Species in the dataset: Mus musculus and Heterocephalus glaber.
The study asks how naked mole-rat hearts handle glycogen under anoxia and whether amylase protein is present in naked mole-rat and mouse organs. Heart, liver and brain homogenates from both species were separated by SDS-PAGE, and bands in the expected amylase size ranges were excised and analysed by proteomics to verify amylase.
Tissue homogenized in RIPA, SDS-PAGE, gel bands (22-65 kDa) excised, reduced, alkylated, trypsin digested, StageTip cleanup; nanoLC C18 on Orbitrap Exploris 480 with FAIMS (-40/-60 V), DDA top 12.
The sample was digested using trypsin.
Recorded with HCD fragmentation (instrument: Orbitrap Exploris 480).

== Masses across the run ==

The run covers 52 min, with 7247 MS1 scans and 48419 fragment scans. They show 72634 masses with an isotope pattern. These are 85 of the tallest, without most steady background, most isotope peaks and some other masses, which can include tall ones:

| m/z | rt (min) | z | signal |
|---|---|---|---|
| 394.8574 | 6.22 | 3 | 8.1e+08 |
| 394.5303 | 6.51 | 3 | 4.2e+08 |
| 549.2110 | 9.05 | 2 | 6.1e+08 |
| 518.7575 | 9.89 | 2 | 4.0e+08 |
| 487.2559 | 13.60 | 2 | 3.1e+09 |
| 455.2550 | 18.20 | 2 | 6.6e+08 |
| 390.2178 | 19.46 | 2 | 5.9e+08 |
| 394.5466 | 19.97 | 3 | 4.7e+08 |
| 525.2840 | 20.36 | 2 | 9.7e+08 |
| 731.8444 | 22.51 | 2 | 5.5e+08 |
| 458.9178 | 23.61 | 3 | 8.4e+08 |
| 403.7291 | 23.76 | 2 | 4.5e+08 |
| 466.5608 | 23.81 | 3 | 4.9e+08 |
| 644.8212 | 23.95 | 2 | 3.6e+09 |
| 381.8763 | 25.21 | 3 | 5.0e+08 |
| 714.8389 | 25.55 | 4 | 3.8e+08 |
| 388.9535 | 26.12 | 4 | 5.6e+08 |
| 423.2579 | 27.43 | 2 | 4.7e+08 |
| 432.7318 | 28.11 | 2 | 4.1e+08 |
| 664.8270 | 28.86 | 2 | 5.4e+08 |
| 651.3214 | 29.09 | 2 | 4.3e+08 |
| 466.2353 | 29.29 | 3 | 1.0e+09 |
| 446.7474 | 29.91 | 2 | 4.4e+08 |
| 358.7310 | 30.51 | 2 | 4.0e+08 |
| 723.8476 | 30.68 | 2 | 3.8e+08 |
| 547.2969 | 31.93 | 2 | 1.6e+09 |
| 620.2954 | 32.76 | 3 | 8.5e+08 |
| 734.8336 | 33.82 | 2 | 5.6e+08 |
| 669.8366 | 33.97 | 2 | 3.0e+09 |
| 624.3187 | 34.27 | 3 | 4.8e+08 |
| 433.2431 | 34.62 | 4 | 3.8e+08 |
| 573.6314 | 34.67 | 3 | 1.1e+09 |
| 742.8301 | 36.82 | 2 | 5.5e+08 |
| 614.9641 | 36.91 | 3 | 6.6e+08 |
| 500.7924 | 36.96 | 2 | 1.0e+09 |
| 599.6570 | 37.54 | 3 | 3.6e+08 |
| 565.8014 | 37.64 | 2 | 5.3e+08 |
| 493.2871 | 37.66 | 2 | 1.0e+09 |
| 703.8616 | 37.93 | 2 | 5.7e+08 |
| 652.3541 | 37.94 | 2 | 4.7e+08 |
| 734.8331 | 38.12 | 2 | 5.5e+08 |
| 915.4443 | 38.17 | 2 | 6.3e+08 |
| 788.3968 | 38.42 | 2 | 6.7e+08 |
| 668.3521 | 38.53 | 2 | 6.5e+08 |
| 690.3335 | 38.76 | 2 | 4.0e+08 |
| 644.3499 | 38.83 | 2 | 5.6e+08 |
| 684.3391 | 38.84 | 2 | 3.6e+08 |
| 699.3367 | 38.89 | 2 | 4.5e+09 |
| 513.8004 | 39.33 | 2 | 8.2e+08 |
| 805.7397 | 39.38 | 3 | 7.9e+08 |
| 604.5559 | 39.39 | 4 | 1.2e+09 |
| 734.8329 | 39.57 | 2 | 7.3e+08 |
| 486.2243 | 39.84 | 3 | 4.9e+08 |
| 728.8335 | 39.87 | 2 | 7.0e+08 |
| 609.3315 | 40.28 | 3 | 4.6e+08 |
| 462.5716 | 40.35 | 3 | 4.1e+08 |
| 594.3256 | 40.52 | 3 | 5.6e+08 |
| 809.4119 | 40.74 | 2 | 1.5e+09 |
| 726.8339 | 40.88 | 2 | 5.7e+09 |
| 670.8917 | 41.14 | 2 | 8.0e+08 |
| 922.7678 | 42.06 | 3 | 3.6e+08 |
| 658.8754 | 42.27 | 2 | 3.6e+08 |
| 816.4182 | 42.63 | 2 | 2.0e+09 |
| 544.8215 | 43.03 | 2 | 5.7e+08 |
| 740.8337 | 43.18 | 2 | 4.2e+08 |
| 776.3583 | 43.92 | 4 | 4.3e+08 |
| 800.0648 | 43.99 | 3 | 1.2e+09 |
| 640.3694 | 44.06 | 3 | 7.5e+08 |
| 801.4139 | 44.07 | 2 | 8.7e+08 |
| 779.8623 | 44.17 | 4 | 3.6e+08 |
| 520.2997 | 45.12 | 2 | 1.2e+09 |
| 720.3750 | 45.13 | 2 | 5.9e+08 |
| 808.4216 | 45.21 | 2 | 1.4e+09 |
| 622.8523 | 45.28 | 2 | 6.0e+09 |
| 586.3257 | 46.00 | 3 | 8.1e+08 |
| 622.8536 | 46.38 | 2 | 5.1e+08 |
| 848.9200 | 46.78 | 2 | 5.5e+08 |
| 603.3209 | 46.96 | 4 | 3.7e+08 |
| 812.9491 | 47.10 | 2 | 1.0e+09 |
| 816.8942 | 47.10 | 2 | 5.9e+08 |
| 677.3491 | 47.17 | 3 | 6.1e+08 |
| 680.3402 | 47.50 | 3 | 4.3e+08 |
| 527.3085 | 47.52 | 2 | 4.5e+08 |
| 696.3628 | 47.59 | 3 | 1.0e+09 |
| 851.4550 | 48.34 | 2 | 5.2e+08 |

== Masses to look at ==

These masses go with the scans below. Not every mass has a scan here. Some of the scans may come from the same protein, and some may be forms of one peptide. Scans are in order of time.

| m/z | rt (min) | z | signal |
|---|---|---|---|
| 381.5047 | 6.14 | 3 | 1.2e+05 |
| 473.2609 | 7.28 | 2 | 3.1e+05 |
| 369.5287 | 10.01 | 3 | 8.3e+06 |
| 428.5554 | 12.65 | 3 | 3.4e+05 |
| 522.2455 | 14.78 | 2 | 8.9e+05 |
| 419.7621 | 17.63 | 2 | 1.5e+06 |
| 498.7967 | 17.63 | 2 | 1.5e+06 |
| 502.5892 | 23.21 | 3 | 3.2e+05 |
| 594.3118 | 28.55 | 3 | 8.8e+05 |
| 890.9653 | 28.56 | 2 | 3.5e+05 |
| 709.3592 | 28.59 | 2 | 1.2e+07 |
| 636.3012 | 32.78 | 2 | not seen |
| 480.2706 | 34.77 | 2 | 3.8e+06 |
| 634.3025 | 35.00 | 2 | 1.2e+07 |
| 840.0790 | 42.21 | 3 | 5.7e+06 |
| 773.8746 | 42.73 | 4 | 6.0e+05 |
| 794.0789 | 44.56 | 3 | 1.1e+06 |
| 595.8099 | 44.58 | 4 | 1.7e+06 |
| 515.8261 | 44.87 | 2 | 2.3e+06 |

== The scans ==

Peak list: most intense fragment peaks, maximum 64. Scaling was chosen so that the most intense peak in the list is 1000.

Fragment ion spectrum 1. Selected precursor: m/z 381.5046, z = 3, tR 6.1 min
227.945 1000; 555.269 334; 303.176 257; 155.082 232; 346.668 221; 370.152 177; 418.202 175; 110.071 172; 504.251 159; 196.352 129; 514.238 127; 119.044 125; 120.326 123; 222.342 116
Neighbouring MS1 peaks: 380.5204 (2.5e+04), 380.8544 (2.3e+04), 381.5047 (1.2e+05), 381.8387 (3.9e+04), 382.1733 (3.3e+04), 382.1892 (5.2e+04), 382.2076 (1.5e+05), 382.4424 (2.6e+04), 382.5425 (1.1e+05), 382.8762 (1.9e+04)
Marked peaks: {"H immonium": 110.071, "y3+": 303.176, "y6++": 346.668, "y4+": 418.202, "y5+": 555.269}
Putative peptide: EASYHHDAGR (90%)
Source protein: Serine/threonine-protein phosphatase 2B catalytic subunit gamma isoform (Ppp3cc, P48455, Mus musculus)

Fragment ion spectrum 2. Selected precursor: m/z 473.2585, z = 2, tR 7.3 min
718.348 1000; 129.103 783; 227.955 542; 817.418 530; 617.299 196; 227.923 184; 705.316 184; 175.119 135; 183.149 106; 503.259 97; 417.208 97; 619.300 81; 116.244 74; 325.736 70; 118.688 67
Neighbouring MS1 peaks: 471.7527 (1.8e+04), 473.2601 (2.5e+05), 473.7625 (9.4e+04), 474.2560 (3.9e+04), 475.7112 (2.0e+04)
Marked peaks: {"y1+": 175.119, "y4+": 503.259, "y5+": 617.299, "y6+": 718.348, "y7+": 817.418}
Putative peptide: KVTNVNDR (99%)
Source protein: WAS/WASL-interacting protein family member 2 (Wipf2, Q6PEV3, Mus musculus)

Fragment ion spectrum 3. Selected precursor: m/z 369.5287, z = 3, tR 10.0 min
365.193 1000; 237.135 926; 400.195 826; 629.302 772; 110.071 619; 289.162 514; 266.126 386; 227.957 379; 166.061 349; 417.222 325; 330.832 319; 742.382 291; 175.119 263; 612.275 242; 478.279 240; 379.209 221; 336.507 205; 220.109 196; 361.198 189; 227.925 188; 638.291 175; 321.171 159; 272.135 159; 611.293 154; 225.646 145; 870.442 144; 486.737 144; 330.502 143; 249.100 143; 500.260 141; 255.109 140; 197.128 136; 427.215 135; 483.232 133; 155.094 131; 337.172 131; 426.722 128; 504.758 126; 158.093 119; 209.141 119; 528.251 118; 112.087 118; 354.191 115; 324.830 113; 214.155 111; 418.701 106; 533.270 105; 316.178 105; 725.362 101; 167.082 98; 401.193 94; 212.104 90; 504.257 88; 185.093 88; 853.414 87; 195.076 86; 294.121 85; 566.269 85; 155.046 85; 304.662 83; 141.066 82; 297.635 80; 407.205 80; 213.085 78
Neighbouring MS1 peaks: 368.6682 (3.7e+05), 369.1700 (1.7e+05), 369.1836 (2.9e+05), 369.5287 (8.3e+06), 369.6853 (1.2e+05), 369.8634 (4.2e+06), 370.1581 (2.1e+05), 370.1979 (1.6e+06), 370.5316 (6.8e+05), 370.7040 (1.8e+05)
Marked peaks: {"H immonium": 110.071, "R-NH3 immonium": 112.087, "y1-NH3+": 158.093, "y1+": 175.119, "int. ET(-h2o)-CO": 185.093, "int. ET(-h2o)-H2O": 195.076, "a2+": 209.141, "int. T(-h2o)Q": 212.104, "int. ET(-h2o)": 213.085, "b2+": 237.135, "int. HQ": 266.126, "y2-NH3+": 272.135, "y2+": 289.162, "y8+++": 336.507, "b6-NH3++": 337.172, "b3+": 365.193, "int. HQL": 379.209, "y3-NH3+": 400.195, "y3+": 417.222, "y7-H2O++": 426.722, "y7-NH3++": 427.215, "b4+": 478.279, "y4-NH3+": 483.232, "y4+": 500.260, "y8++": 504.257, "y5-H2O+": 611.293, "y5-NH3+": 612.275, "y5+": 629.302, "y6-NH3+": 725.362, "y6+": 742.382, "y7-NH3+": 853.414, "y7+": 870.442}
Putative peptide: VHQLET(-h2o)QNR (90%)
Source protein: Alpha-internexin (Ina, P46660, Mus musculus)

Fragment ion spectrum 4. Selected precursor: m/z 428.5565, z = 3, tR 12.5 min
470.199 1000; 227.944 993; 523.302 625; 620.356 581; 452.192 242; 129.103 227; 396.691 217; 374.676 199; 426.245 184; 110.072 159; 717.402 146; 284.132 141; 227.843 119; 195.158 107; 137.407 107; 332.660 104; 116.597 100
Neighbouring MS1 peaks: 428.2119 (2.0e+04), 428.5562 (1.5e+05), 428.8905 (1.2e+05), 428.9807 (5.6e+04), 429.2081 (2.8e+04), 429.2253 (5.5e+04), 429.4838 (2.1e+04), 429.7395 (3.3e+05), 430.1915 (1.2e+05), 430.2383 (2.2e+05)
Marked peaks: {"H immonium": 110.072, "b6++": 284.132, "b7++": 332.660, "y4+": 426.245, "b5-H2O+": 452.192, "b5+": 470.199, "y5+": 523.302, "y6+": 620.356, "y7+": 717.402}
Putative peptide: HSSSAPPPPPPGR (90%)
Source protein: WAS/WASL-interacting protein family member 2 (Wipf2, Q6PEV3, Mus musculus)

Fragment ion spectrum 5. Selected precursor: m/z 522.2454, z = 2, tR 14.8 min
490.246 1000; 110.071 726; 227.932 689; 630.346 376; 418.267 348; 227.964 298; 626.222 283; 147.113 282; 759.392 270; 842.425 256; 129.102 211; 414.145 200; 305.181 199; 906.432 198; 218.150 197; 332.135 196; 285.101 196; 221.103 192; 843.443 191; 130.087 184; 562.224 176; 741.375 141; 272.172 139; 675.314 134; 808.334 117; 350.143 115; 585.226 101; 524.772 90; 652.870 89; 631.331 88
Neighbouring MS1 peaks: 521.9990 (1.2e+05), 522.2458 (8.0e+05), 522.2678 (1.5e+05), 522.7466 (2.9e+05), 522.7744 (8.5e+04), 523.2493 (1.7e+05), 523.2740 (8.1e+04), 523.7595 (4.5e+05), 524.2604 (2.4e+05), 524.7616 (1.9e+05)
Marked peaks: {"H immonium": 110.071, "y1-H2O+": 129.102, "y1-NH3+": 130.087, "y1+": 147.113, "y2+": 218.150, "b2-CH4SO+": 221.103, "b2+": 285.101, "y3+": 305.181, "b3+": 414.145, "y4+": 418.267, "parent-CH4SO++": 490.246, "b5-CH4SO+": 562.224, "b5+": 626.222, "y6+": 630.346, "b6-CH4SO+": 675.314, "y7-H2O+": 741.375, "y7+": 759.392, "b7-H2O+": 808.334, "y8-CH4SO+": 842.425, "y8+": 906.432}
Putative peptide: HM(ox)EPDLSAK (99%)
Source protein: Evolutionarily conserved signaling intermediate in Toll pathway, mitochondrial (Ecsit, Q9QZH6, Mus musculus)

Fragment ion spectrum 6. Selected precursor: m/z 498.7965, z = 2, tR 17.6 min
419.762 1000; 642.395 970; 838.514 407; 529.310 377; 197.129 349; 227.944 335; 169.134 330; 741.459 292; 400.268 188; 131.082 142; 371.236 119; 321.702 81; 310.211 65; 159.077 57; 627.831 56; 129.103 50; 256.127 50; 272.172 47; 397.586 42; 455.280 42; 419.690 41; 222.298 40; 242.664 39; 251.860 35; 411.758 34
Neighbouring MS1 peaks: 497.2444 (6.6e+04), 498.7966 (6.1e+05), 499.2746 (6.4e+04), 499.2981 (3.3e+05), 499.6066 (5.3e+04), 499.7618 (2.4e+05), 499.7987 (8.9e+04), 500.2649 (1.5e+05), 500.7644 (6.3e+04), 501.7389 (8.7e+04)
Marked peaks: {"a2+": 131.082, "b2+": 159.077, "int. PV-CO": 169.134, "int. PV": 197.129, "b3+": 256.127, "y2+": 272.172, "int. PVI": 310.211, "y5++": 321.702, "y6++": 371.236, "y3+": 400.268, "y7++": 419.762, "y8++": 455.280, "y4+": 529.310, "y5+": 642.395, "y6+": 741.459, "y7+": 838.514}
Putative peptide: SAPVIEKPR (99%)
Source protein: WAS/WASL-interacting protein family member 2 (Wipf2, Q6PEV3, Mus musculus)

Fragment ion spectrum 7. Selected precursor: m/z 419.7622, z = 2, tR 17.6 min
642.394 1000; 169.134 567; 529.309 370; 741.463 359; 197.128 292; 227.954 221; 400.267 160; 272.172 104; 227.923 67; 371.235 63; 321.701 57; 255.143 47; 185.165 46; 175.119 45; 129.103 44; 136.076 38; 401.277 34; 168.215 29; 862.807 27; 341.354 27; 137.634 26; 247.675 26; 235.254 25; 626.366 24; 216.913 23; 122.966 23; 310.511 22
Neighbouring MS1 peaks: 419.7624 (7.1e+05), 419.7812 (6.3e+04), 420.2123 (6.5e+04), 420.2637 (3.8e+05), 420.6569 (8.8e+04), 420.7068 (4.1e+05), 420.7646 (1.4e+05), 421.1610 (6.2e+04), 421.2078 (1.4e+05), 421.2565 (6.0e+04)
Relative to scan 6, the neutral mass is about 158.07 Da lighter. The two peak together, so the shorter may have broken off the longer in the ion source. Recurring here: scan 6's y2+, y3+, y4+, y5+, y5++, y6+ and y6++.
Marked peaks: {"a2+": 169.134, "y1+": 175.119, "b2+": 197.128, "y2-NH3+": 255.143, "y2+": 272.172, "y5++": 321.701, "y6++": 371.235, "y3+": 400.267, "y4+": 529.309, "y5+": 642.394, "y6+": 741.463}
Putative peptide: PVIEKPR (99%)
Source protein: WAS/WASL-interacting protein family member 2 (Wipf2, Q6PEV3, Mus musculus)

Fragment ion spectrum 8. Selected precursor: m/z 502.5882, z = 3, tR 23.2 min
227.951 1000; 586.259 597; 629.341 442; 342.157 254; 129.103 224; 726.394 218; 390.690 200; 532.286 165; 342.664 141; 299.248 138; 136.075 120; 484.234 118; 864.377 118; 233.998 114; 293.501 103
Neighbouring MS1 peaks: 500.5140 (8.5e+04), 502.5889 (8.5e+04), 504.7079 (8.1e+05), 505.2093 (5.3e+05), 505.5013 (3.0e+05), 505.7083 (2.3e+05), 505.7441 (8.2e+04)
Marked peaks: {"Y immonium": 136.075, "b7++": 342.157, "b8++": 390.690, "y4+": 532.286, "b6+": 586.259, "y5+": 629.341, "y6+": 726.394}
Putative peptide: N(deam)GARDAPPPPPPYR (80%) or anything else (20%)
Source protein: WAS/WASL-interacting protein family member 2 (Wipf2, Q6PEV3, Mus musculus), if the peptide is right

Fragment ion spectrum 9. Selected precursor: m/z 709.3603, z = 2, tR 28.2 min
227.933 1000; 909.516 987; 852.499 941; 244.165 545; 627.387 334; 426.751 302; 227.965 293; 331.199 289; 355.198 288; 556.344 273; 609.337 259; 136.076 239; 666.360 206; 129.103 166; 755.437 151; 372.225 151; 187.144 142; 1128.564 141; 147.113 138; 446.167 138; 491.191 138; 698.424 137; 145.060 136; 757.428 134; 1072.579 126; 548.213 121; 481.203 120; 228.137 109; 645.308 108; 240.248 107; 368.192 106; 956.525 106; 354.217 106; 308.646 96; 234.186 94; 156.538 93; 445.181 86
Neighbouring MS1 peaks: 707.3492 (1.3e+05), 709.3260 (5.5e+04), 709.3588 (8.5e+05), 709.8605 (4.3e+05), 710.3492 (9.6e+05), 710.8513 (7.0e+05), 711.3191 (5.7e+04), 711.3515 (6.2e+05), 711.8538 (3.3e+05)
Marked peaks: {"y1-H2O+": 129.103, "Y immonium": 136.076, "b2+": 145.060, "y1+": 147.113, "y2+": 244.165, "y3-H2O+": 354.217, "y3-NH3+": 355.198, "int. PGAAA": 368.192, "y3+": 372.225, "y9++": 426.751, "b6-H2O+": 491.191, "b7-H2O+": 548.213, "y5+": 556.344, "y6+": 627.387, "y7+": 698.424, "y8+": 755.437, "y9+": 852.499, "y10+": 909.516, "y11+": 1072.579}
Putative peptide: GSSGGYGPGAAALQPK (99%)
Source protein: WAS/WASL-interacting protein family member 2 (Wipf2, Q6PEV3, Mus musculus)

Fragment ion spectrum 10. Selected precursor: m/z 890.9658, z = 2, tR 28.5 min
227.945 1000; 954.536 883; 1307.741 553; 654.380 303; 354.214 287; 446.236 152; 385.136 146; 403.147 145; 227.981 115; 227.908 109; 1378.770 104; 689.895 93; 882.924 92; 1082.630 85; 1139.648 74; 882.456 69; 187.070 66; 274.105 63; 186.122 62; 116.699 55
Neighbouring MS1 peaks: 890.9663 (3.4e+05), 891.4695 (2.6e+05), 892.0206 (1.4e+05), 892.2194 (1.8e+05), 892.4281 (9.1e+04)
Marked peaks: {"int. GK": 186.122, "b2+": 187.070, "b3+": 274.105, "int. PAGK": 354.214, "b4-H2O+": 385.136, "b4+": 403.147, "y4+": 446.236, "y13++": 654.380, "y14++": 689.895, "parent-NH3++": 882.456, "y9+": 954.536, "y10+": 1082.630, "y11+": 1139.648, "y13+": 1307.741, "y14+": 1378.770}
Putative peptide: DASEAPAGKPALQVPSSR (90%)
Source protein: WAS/WASL-interacting protein family member 2 (Wipf2, Q6PEV3, Mus musculus)

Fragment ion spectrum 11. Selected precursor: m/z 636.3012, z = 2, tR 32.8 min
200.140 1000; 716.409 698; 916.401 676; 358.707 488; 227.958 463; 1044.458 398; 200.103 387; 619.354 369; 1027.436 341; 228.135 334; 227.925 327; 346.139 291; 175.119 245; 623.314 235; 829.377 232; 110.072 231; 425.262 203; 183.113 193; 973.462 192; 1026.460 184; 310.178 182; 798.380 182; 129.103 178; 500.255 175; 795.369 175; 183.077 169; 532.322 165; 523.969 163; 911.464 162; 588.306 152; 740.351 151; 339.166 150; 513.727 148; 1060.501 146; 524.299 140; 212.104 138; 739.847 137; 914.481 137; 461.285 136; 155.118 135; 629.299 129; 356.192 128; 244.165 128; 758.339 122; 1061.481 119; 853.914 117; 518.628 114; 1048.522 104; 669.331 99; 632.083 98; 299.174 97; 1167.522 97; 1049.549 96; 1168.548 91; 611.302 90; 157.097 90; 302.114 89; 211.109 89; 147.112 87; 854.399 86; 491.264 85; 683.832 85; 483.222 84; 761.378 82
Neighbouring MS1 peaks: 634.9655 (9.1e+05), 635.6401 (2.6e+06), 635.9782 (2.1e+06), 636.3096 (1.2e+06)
Marked peaks: {"y1-H2O+": 129.103, "y1+": 147.112, "a2+": 200.140, "b2-NH3+": 211.109, "b2+": 228.135, "y2+": 310.178, "b3-NH3+": 339.166, "b3+": 356.192, "y3-NH3+": 483.222, "y3+": 500.255, "y8-H2O++": 513.727, "y4+": 629.299, "y5+": 758.339, "y6+": 829.377, "y7+": 916.401, "y8-H2O+": 1026.460, "y8-NH3+": 1027.436, "y8+": 1044.458}
Putative peptide: NLQSAEEW(kyn)YK (90%)
Source protein: Alpha-internexin (Ina, P46660, Mus musculus)

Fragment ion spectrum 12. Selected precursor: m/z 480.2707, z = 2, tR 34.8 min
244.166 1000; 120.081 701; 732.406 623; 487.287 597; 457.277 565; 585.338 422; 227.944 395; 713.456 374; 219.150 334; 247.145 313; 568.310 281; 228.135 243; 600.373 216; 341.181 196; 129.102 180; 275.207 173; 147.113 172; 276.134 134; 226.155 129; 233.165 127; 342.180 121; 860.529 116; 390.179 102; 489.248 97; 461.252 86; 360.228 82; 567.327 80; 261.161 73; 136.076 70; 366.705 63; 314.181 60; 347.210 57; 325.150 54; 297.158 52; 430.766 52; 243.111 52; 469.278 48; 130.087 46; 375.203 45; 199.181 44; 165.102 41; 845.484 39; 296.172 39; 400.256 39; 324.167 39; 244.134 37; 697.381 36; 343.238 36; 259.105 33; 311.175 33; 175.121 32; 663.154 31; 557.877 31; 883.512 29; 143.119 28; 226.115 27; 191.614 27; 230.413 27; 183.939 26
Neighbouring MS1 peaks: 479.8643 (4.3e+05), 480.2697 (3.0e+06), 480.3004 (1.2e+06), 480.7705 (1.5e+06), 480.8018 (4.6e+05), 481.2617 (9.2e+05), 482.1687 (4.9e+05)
Marked peaks: {"F immonium": 120.081, "y1-H2O+": 129.102, "y1-NH3+": 130.087, "y1+": 147.113, "y2-H2O+": 226.155, "b3+": 228.135, "int. LF-CO": 233.165, "int. QGG": 243.111, "y2+": 244.166, "int. LF": 261.161, "int. FQ": 276.134, "int. QGGV": 342.180, "y3+": 343.238, "a4+": 347.210, "y7++": 366.705, "b4+": 375.203, "int. FQGG": 390.179, "y4+": 400.256, "y5+": 457.277, "y6-NH3+": 568.310, "y6+": 585.338, "y7+": 732.406, "y8+": 845.484}
Putative peptide: GGLFQGGVPK (99%)
Source protein: WAS/WASL-interacting protein family member 2 (Wipf2, Q6PEV3, Mus musculus)
Another precursor seems to contribute: VFLLPDKK (2+, m/z 480.30): b2+ 247.145, y2+ 275.207, b3+ 360.228, y4+ 487.287, y5+ 600.373, y6+ 713.456, y7+ 860.529

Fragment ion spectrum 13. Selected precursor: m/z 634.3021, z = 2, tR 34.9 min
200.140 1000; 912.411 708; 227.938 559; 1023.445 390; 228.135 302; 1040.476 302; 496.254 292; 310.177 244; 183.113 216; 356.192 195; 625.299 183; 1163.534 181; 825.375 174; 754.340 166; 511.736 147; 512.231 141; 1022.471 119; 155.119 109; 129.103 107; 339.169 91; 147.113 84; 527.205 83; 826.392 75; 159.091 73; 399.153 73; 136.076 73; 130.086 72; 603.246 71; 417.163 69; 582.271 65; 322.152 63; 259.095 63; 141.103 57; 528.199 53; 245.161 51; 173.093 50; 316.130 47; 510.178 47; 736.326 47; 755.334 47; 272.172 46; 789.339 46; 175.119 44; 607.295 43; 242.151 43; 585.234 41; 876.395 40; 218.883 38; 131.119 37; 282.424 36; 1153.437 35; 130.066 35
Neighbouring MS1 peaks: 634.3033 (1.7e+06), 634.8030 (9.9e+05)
Relative to scan 11, this peptide measures about 4.00 Da lighter. The peaks in common include scan 11's b2+, b3+, y1+ and y2+. Moved by the same mass: that scan's y3+ to 496.254, y4+ to 625.299, y5+ to 754.340, y6+ to 825.375, y7+ to 912.411.
Marked peaks: {"y1-H2O+": 129.103, "y1-NH3+": 130.086, "Y immonium": 136.076, "y1+": 147.113, "W immonium": 159.091, "a2+": 200.140, "b2+": 228.135, "int. LQ": 242.151, "int. EE": 259.095, "y2+": 310.177, "int. EW": 316.130, "b3-NH3+": 339.169, "b3+": 356.192, "int. SAEE": 417.163, "y3+": 496.254, "y8-H2O++": 511.736, "y8-NH3++": 512.231, "y4-H2O+": 607.295, "y4+": 625.299, "y5-H2O+": 736.326, "y5+": 754.340, "y6+": 825.375, "y7+": 912.411, "y8-H2O+": 1022.471, "y8-NH3+": 1023.445, "y8+": 1040.476}
Putative peptide: NLQSAEEWYK (99%)
Source protein: Alpha-internexin (Ina, P46660, Mus musculus)

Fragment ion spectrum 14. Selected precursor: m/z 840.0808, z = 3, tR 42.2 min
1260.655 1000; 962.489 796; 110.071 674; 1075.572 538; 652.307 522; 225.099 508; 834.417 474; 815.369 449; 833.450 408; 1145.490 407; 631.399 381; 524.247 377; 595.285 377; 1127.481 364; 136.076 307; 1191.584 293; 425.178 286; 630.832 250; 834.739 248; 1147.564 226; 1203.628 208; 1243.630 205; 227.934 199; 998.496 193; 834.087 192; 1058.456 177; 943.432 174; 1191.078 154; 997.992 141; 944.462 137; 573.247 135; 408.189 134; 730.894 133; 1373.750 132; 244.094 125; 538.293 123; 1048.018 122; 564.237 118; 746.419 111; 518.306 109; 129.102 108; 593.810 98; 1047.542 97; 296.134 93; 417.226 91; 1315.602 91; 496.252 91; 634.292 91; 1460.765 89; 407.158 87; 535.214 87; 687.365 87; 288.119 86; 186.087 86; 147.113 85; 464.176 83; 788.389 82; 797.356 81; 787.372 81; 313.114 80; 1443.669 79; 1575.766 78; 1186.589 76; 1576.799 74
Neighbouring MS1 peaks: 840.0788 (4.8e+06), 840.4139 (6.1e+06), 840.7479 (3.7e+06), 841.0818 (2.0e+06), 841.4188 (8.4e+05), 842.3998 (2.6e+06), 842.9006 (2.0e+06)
Marked peaks: {"H immonium": 110.071, "y1-H2O+": 129.102, "Y immonium": 136.076, "y1+": 147.113, "int. GQ": 186.087, "b2+": 225.099, "int. QD": 244.094, "int. SAE": 288.119, "b3+": 296.134, "int. YQD": 407.158, "b8++": 408.189, "y7++": 417.226, "b4+": 425.178, "int. GYQD": 464.176, "a5+": 496.252, "y4+": 518.306, "b5+": 524.247, "y9++": 538.293, "b11-H2O++": 564.237, "b11++": 573.247, "y10-NH3++": 593.810, "b6+": 595.285, "y11++": 630.832, "y5+": 631.399, "b7-H2O+": 634.292, "b7+": 652.307, "y12++": 687.365, "y13++": 730.894, "y6+": 746.419, "a8+": 787.372, "y14++": 788.389, "b8-H2O+": 797.356, "b8+": 815.369, "y7+": 833.450, "parent-H2O+++": 834.087, "parent-NH3+++": 834.417, "b9+": 943.432, "y8-H2O+": 944.462, "y8+": 962.489, "y18++": 997.992, "y18++ isotope": 998.496, "y19++": 1047.542, "b10+": 1058.456, "y9+": 1075.572, "b11-H2O+": 1127.481, "b11+": 1145.490, "y21++": 1147.564, "y10-NH3+": 1186.589, "y22++": 1191.078, "y22++ isotope": 1191.584, "y10+": 1203.628, "y11-NH3+": 1243.630, "y11+": 1260.655, "b13+": 1315.602, "y12+": 1373.750, "b14+": 1443.669, "y13+": 1460.765}
Putative peptide: HSAEVAGYQDSIGQLESDLRNTK (99%)
Source protein: Alpha-internexin (Ina, P46660, Mus musculus)

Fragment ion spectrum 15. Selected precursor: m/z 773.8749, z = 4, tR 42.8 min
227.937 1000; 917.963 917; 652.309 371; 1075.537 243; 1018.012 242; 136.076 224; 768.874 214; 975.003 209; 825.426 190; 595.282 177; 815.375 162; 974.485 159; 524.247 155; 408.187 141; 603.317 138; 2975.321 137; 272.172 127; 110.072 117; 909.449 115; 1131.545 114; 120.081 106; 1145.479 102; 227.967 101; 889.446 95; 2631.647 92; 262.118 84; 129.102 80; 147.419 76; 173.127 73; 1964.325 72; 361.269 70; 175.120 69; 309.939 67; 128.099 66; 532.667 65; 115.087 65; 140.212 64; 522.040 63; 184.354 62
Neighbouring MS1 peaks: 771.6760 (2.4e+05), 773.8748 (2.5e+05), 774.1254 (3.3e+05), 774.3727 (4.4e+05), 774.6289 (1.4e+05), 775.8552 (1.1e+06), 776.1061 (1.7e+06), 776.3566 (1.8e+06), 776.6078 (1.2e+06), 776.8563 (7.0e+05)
Compared with scan 14, the neutral mass is about 574.25 Da heavier. Recurring here: scan 14's b5+, b6+, b7+, b8+, b8++ and b11+. Shifted by that mass, divided by the ion's charge: that scan's y9++ to 825.426 (y14++ here), y11++ to 917.963 (y16++ here), y12++ to 974.485 (y17++ here), y13++ to 1018.012 (y18++ here), y14++ to 1075.537 (y19++ here).
Marked peaks: {"H immonium": 110.072, "Y immonium": 136.076, "y1+": 175.120, "b8++": 408.187, "b5+": 524.247, "b6+": 595.282, "y10++": 603.317, "b7+": 652.309, "y13++": 768.874, "b8+": 815.375, "y14++": 825.426, "y15++": 889.446, "y16-NH3++": 909.449, "y16++": 917.963, "y17++": 974.485, "y18++": 1018.012, "y19++": 1075.537, "b11+": 1145.479}
Putative peptide: HSAEVAGYQDSIGQLESDLRNTKSEMAR (90%)
Source protein: Alpha-internexin (Ina, P46660, Mus musculus)

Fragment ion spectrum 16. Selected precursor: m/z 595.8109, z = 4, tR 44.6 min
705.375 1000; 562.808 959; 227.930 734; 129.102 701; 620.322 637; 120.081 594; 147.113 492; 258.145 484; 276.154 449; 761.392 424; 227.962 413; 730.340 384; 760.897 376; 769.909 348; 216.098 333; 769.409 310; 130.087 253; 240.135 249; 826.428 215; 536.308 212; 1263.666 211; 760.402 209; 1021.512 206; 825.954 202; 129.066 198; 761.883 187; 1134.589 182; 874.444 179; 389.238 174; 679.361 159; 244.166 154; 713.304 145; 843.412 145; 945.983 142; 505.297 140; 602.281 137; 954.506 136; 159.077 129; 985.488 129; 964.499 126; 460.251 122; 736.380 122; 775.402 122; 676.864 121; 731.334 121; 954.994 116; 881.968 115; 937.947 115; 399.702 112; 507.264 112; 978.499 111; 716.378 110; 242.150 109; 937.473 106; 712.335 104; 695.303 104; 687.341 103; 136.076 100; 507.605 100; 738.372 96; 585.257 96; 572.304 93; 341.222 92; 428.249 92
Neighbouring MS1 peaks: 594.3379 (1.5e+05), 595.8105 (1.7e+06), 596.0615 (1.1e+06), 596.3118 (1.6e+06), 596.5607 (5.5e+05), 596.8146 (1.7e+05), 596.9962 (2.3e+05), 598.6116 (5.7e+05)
Marked peaks: {"F immonium": 120.081, "y1-H2O+": 129.102, "y1-NH3+": 130.087, "y1+": 147.113, "b2+": 216.098, "int. QL": 242.150, "y2-H2O+": 258.145, "y2+": 276.154, "y3+": 389.238, "y8++": 505.297, "y4+": 536.308, "y9++": 562.808, "b5-NH3+": 585.257, "b5+": 602.281, "y10++": 620.322, "y11++": 676.864, "y17+++": 679.361, "y12++": 705.375, "b6-H2O+": 712.335, "b6-NH3+": 713.304, "b6+": 730.340, "y19+++": 760.402, "y13-NH3++": 760.897, "y13-NH3++ isotope": 761.392, "y13++": 769.409, "y13++ isotope": 769.909, "y14++": 825.954, "b7+": 843.412, "y16-NH3++": 945.983, "y16++": 954.506}
Putative peptide: TNEKEQLQGLN(deam)DRFAVFIEK (99%)
Source protein: Alpha-internexin (Ina, P46660, Mus musculus)

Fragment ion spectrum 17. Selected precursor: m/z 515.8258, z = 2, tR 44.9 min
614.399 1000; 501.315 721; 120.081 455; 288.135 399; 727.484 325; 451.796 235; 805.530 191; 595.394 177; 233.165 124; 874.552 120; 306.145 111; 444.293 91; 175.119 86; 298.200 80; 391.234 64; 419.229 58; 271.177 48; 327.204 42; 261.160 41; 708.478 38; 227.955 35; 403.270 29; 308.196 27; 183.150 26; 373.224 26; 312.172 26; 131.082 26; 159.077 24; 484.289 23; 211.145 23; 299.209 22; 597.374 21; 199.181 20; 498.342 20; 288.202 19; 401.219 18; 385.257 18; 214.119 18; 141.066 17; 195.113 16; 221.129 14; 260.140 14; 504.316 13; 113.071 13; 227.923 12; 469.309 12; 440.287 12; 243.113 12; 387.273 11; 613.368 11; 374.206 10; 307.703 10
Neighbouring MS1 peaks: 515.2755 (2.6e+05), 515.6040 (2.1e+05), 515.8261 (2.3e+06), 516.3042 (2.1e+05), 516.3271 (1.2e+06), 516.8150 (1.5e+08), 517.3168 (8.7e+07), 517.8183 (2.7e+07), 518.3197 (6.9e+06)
Marked peaks: {"y1+": 175.119, "y2-NH3+": 271.177, "y2+": 288.202, "y5++": 298.200, "y7++": 403.270, "y8++": 451.796, "y4+": 498.342, "y5+": 595.394, "y6+": 708.478, "y7+": 805.530}
Putative peptide: GAPPLPPILR (98%)
Source protein: WAS/WASL-interacting protein family member 2 (Wipf2, Q6PEV3, Mus musculus)

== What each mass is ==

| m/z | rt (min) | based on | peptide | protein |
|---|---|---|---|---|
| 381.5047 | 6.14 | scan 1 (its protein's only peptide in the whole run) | EASYHHDAGR | Ppp3cc (rests on one peptide) |
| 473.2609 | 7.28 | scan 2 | KVTNVNDR | Wipf2 |
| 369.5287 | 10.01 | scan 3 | VHQLET(-h2o)QNR | Ina |
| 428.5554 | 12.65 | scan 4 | HSSSAPPPPPPGR | Wipf2 |
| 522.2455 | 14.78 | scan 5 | HM(ox)EPDLSAK | Ecsit |
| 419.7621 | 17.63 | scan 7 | PVIEKPR | Wipf2 |
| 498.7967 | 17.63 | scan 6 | SAPVIEKPR | Wipf2 |
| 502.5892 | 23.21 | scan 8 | N(deam)GARDAPPPPPPYR (uncertain) | Wipf2, if the peptide is right |
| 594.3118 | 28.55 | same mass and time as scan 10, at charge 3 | DASEAPAGKPALQVPSSR | Wipf2 |
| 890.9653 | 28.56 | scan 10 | DASEAPAGKPALQVPSSR | Wipf2 |
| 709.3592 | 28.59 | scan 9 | GSSGGYGPGAAALQPK | Wipf2 |
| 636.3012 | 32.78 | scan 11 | NLQSAEEW(kyn)YK | Ina |
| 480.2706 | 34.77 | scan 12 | GGLFQGGVPK | Wipf2 |
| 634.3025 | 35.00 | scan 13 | NLQSAEEWYK | Ina |
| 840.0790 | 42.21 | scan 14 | HSAEVAGYQDSIGQLESDLRNTK | Ina |
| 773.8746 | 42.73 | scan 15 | HSAEVAGYQDSIGQLESDLRNTKSEMAR | Ina |
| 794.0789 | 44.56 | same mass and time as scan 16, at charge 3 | TNEKEQLQGLN(deam)DRFAVFIEK | Ina |
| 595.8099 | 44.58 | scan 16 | TNEKEQLQGLN(deam)DRFAVFIEK | Ina |
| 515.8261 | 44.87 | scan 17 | GAPPLPPILR | Wipf2 |

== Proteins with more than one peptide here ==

- Scans 2, 4, 6, 7, 9, 10, 12 and 17: 8 peptides of WAS/WASL-interacting protein family member 2 (Wipf2, Q6PEV3, Mus musculus). These scans cover residues 52-94, 102-119, 172-184 and 431-440 of its 440 residues. Scan 8 may belong here too.
- Scans 3, 11, 13, 14, 15 and 16: 5 peptides of Alpha-internexin (Ina, P46660, Mus musculus). These scans cover residues 92-120, 279-288 and 347-374 of its 501 residues.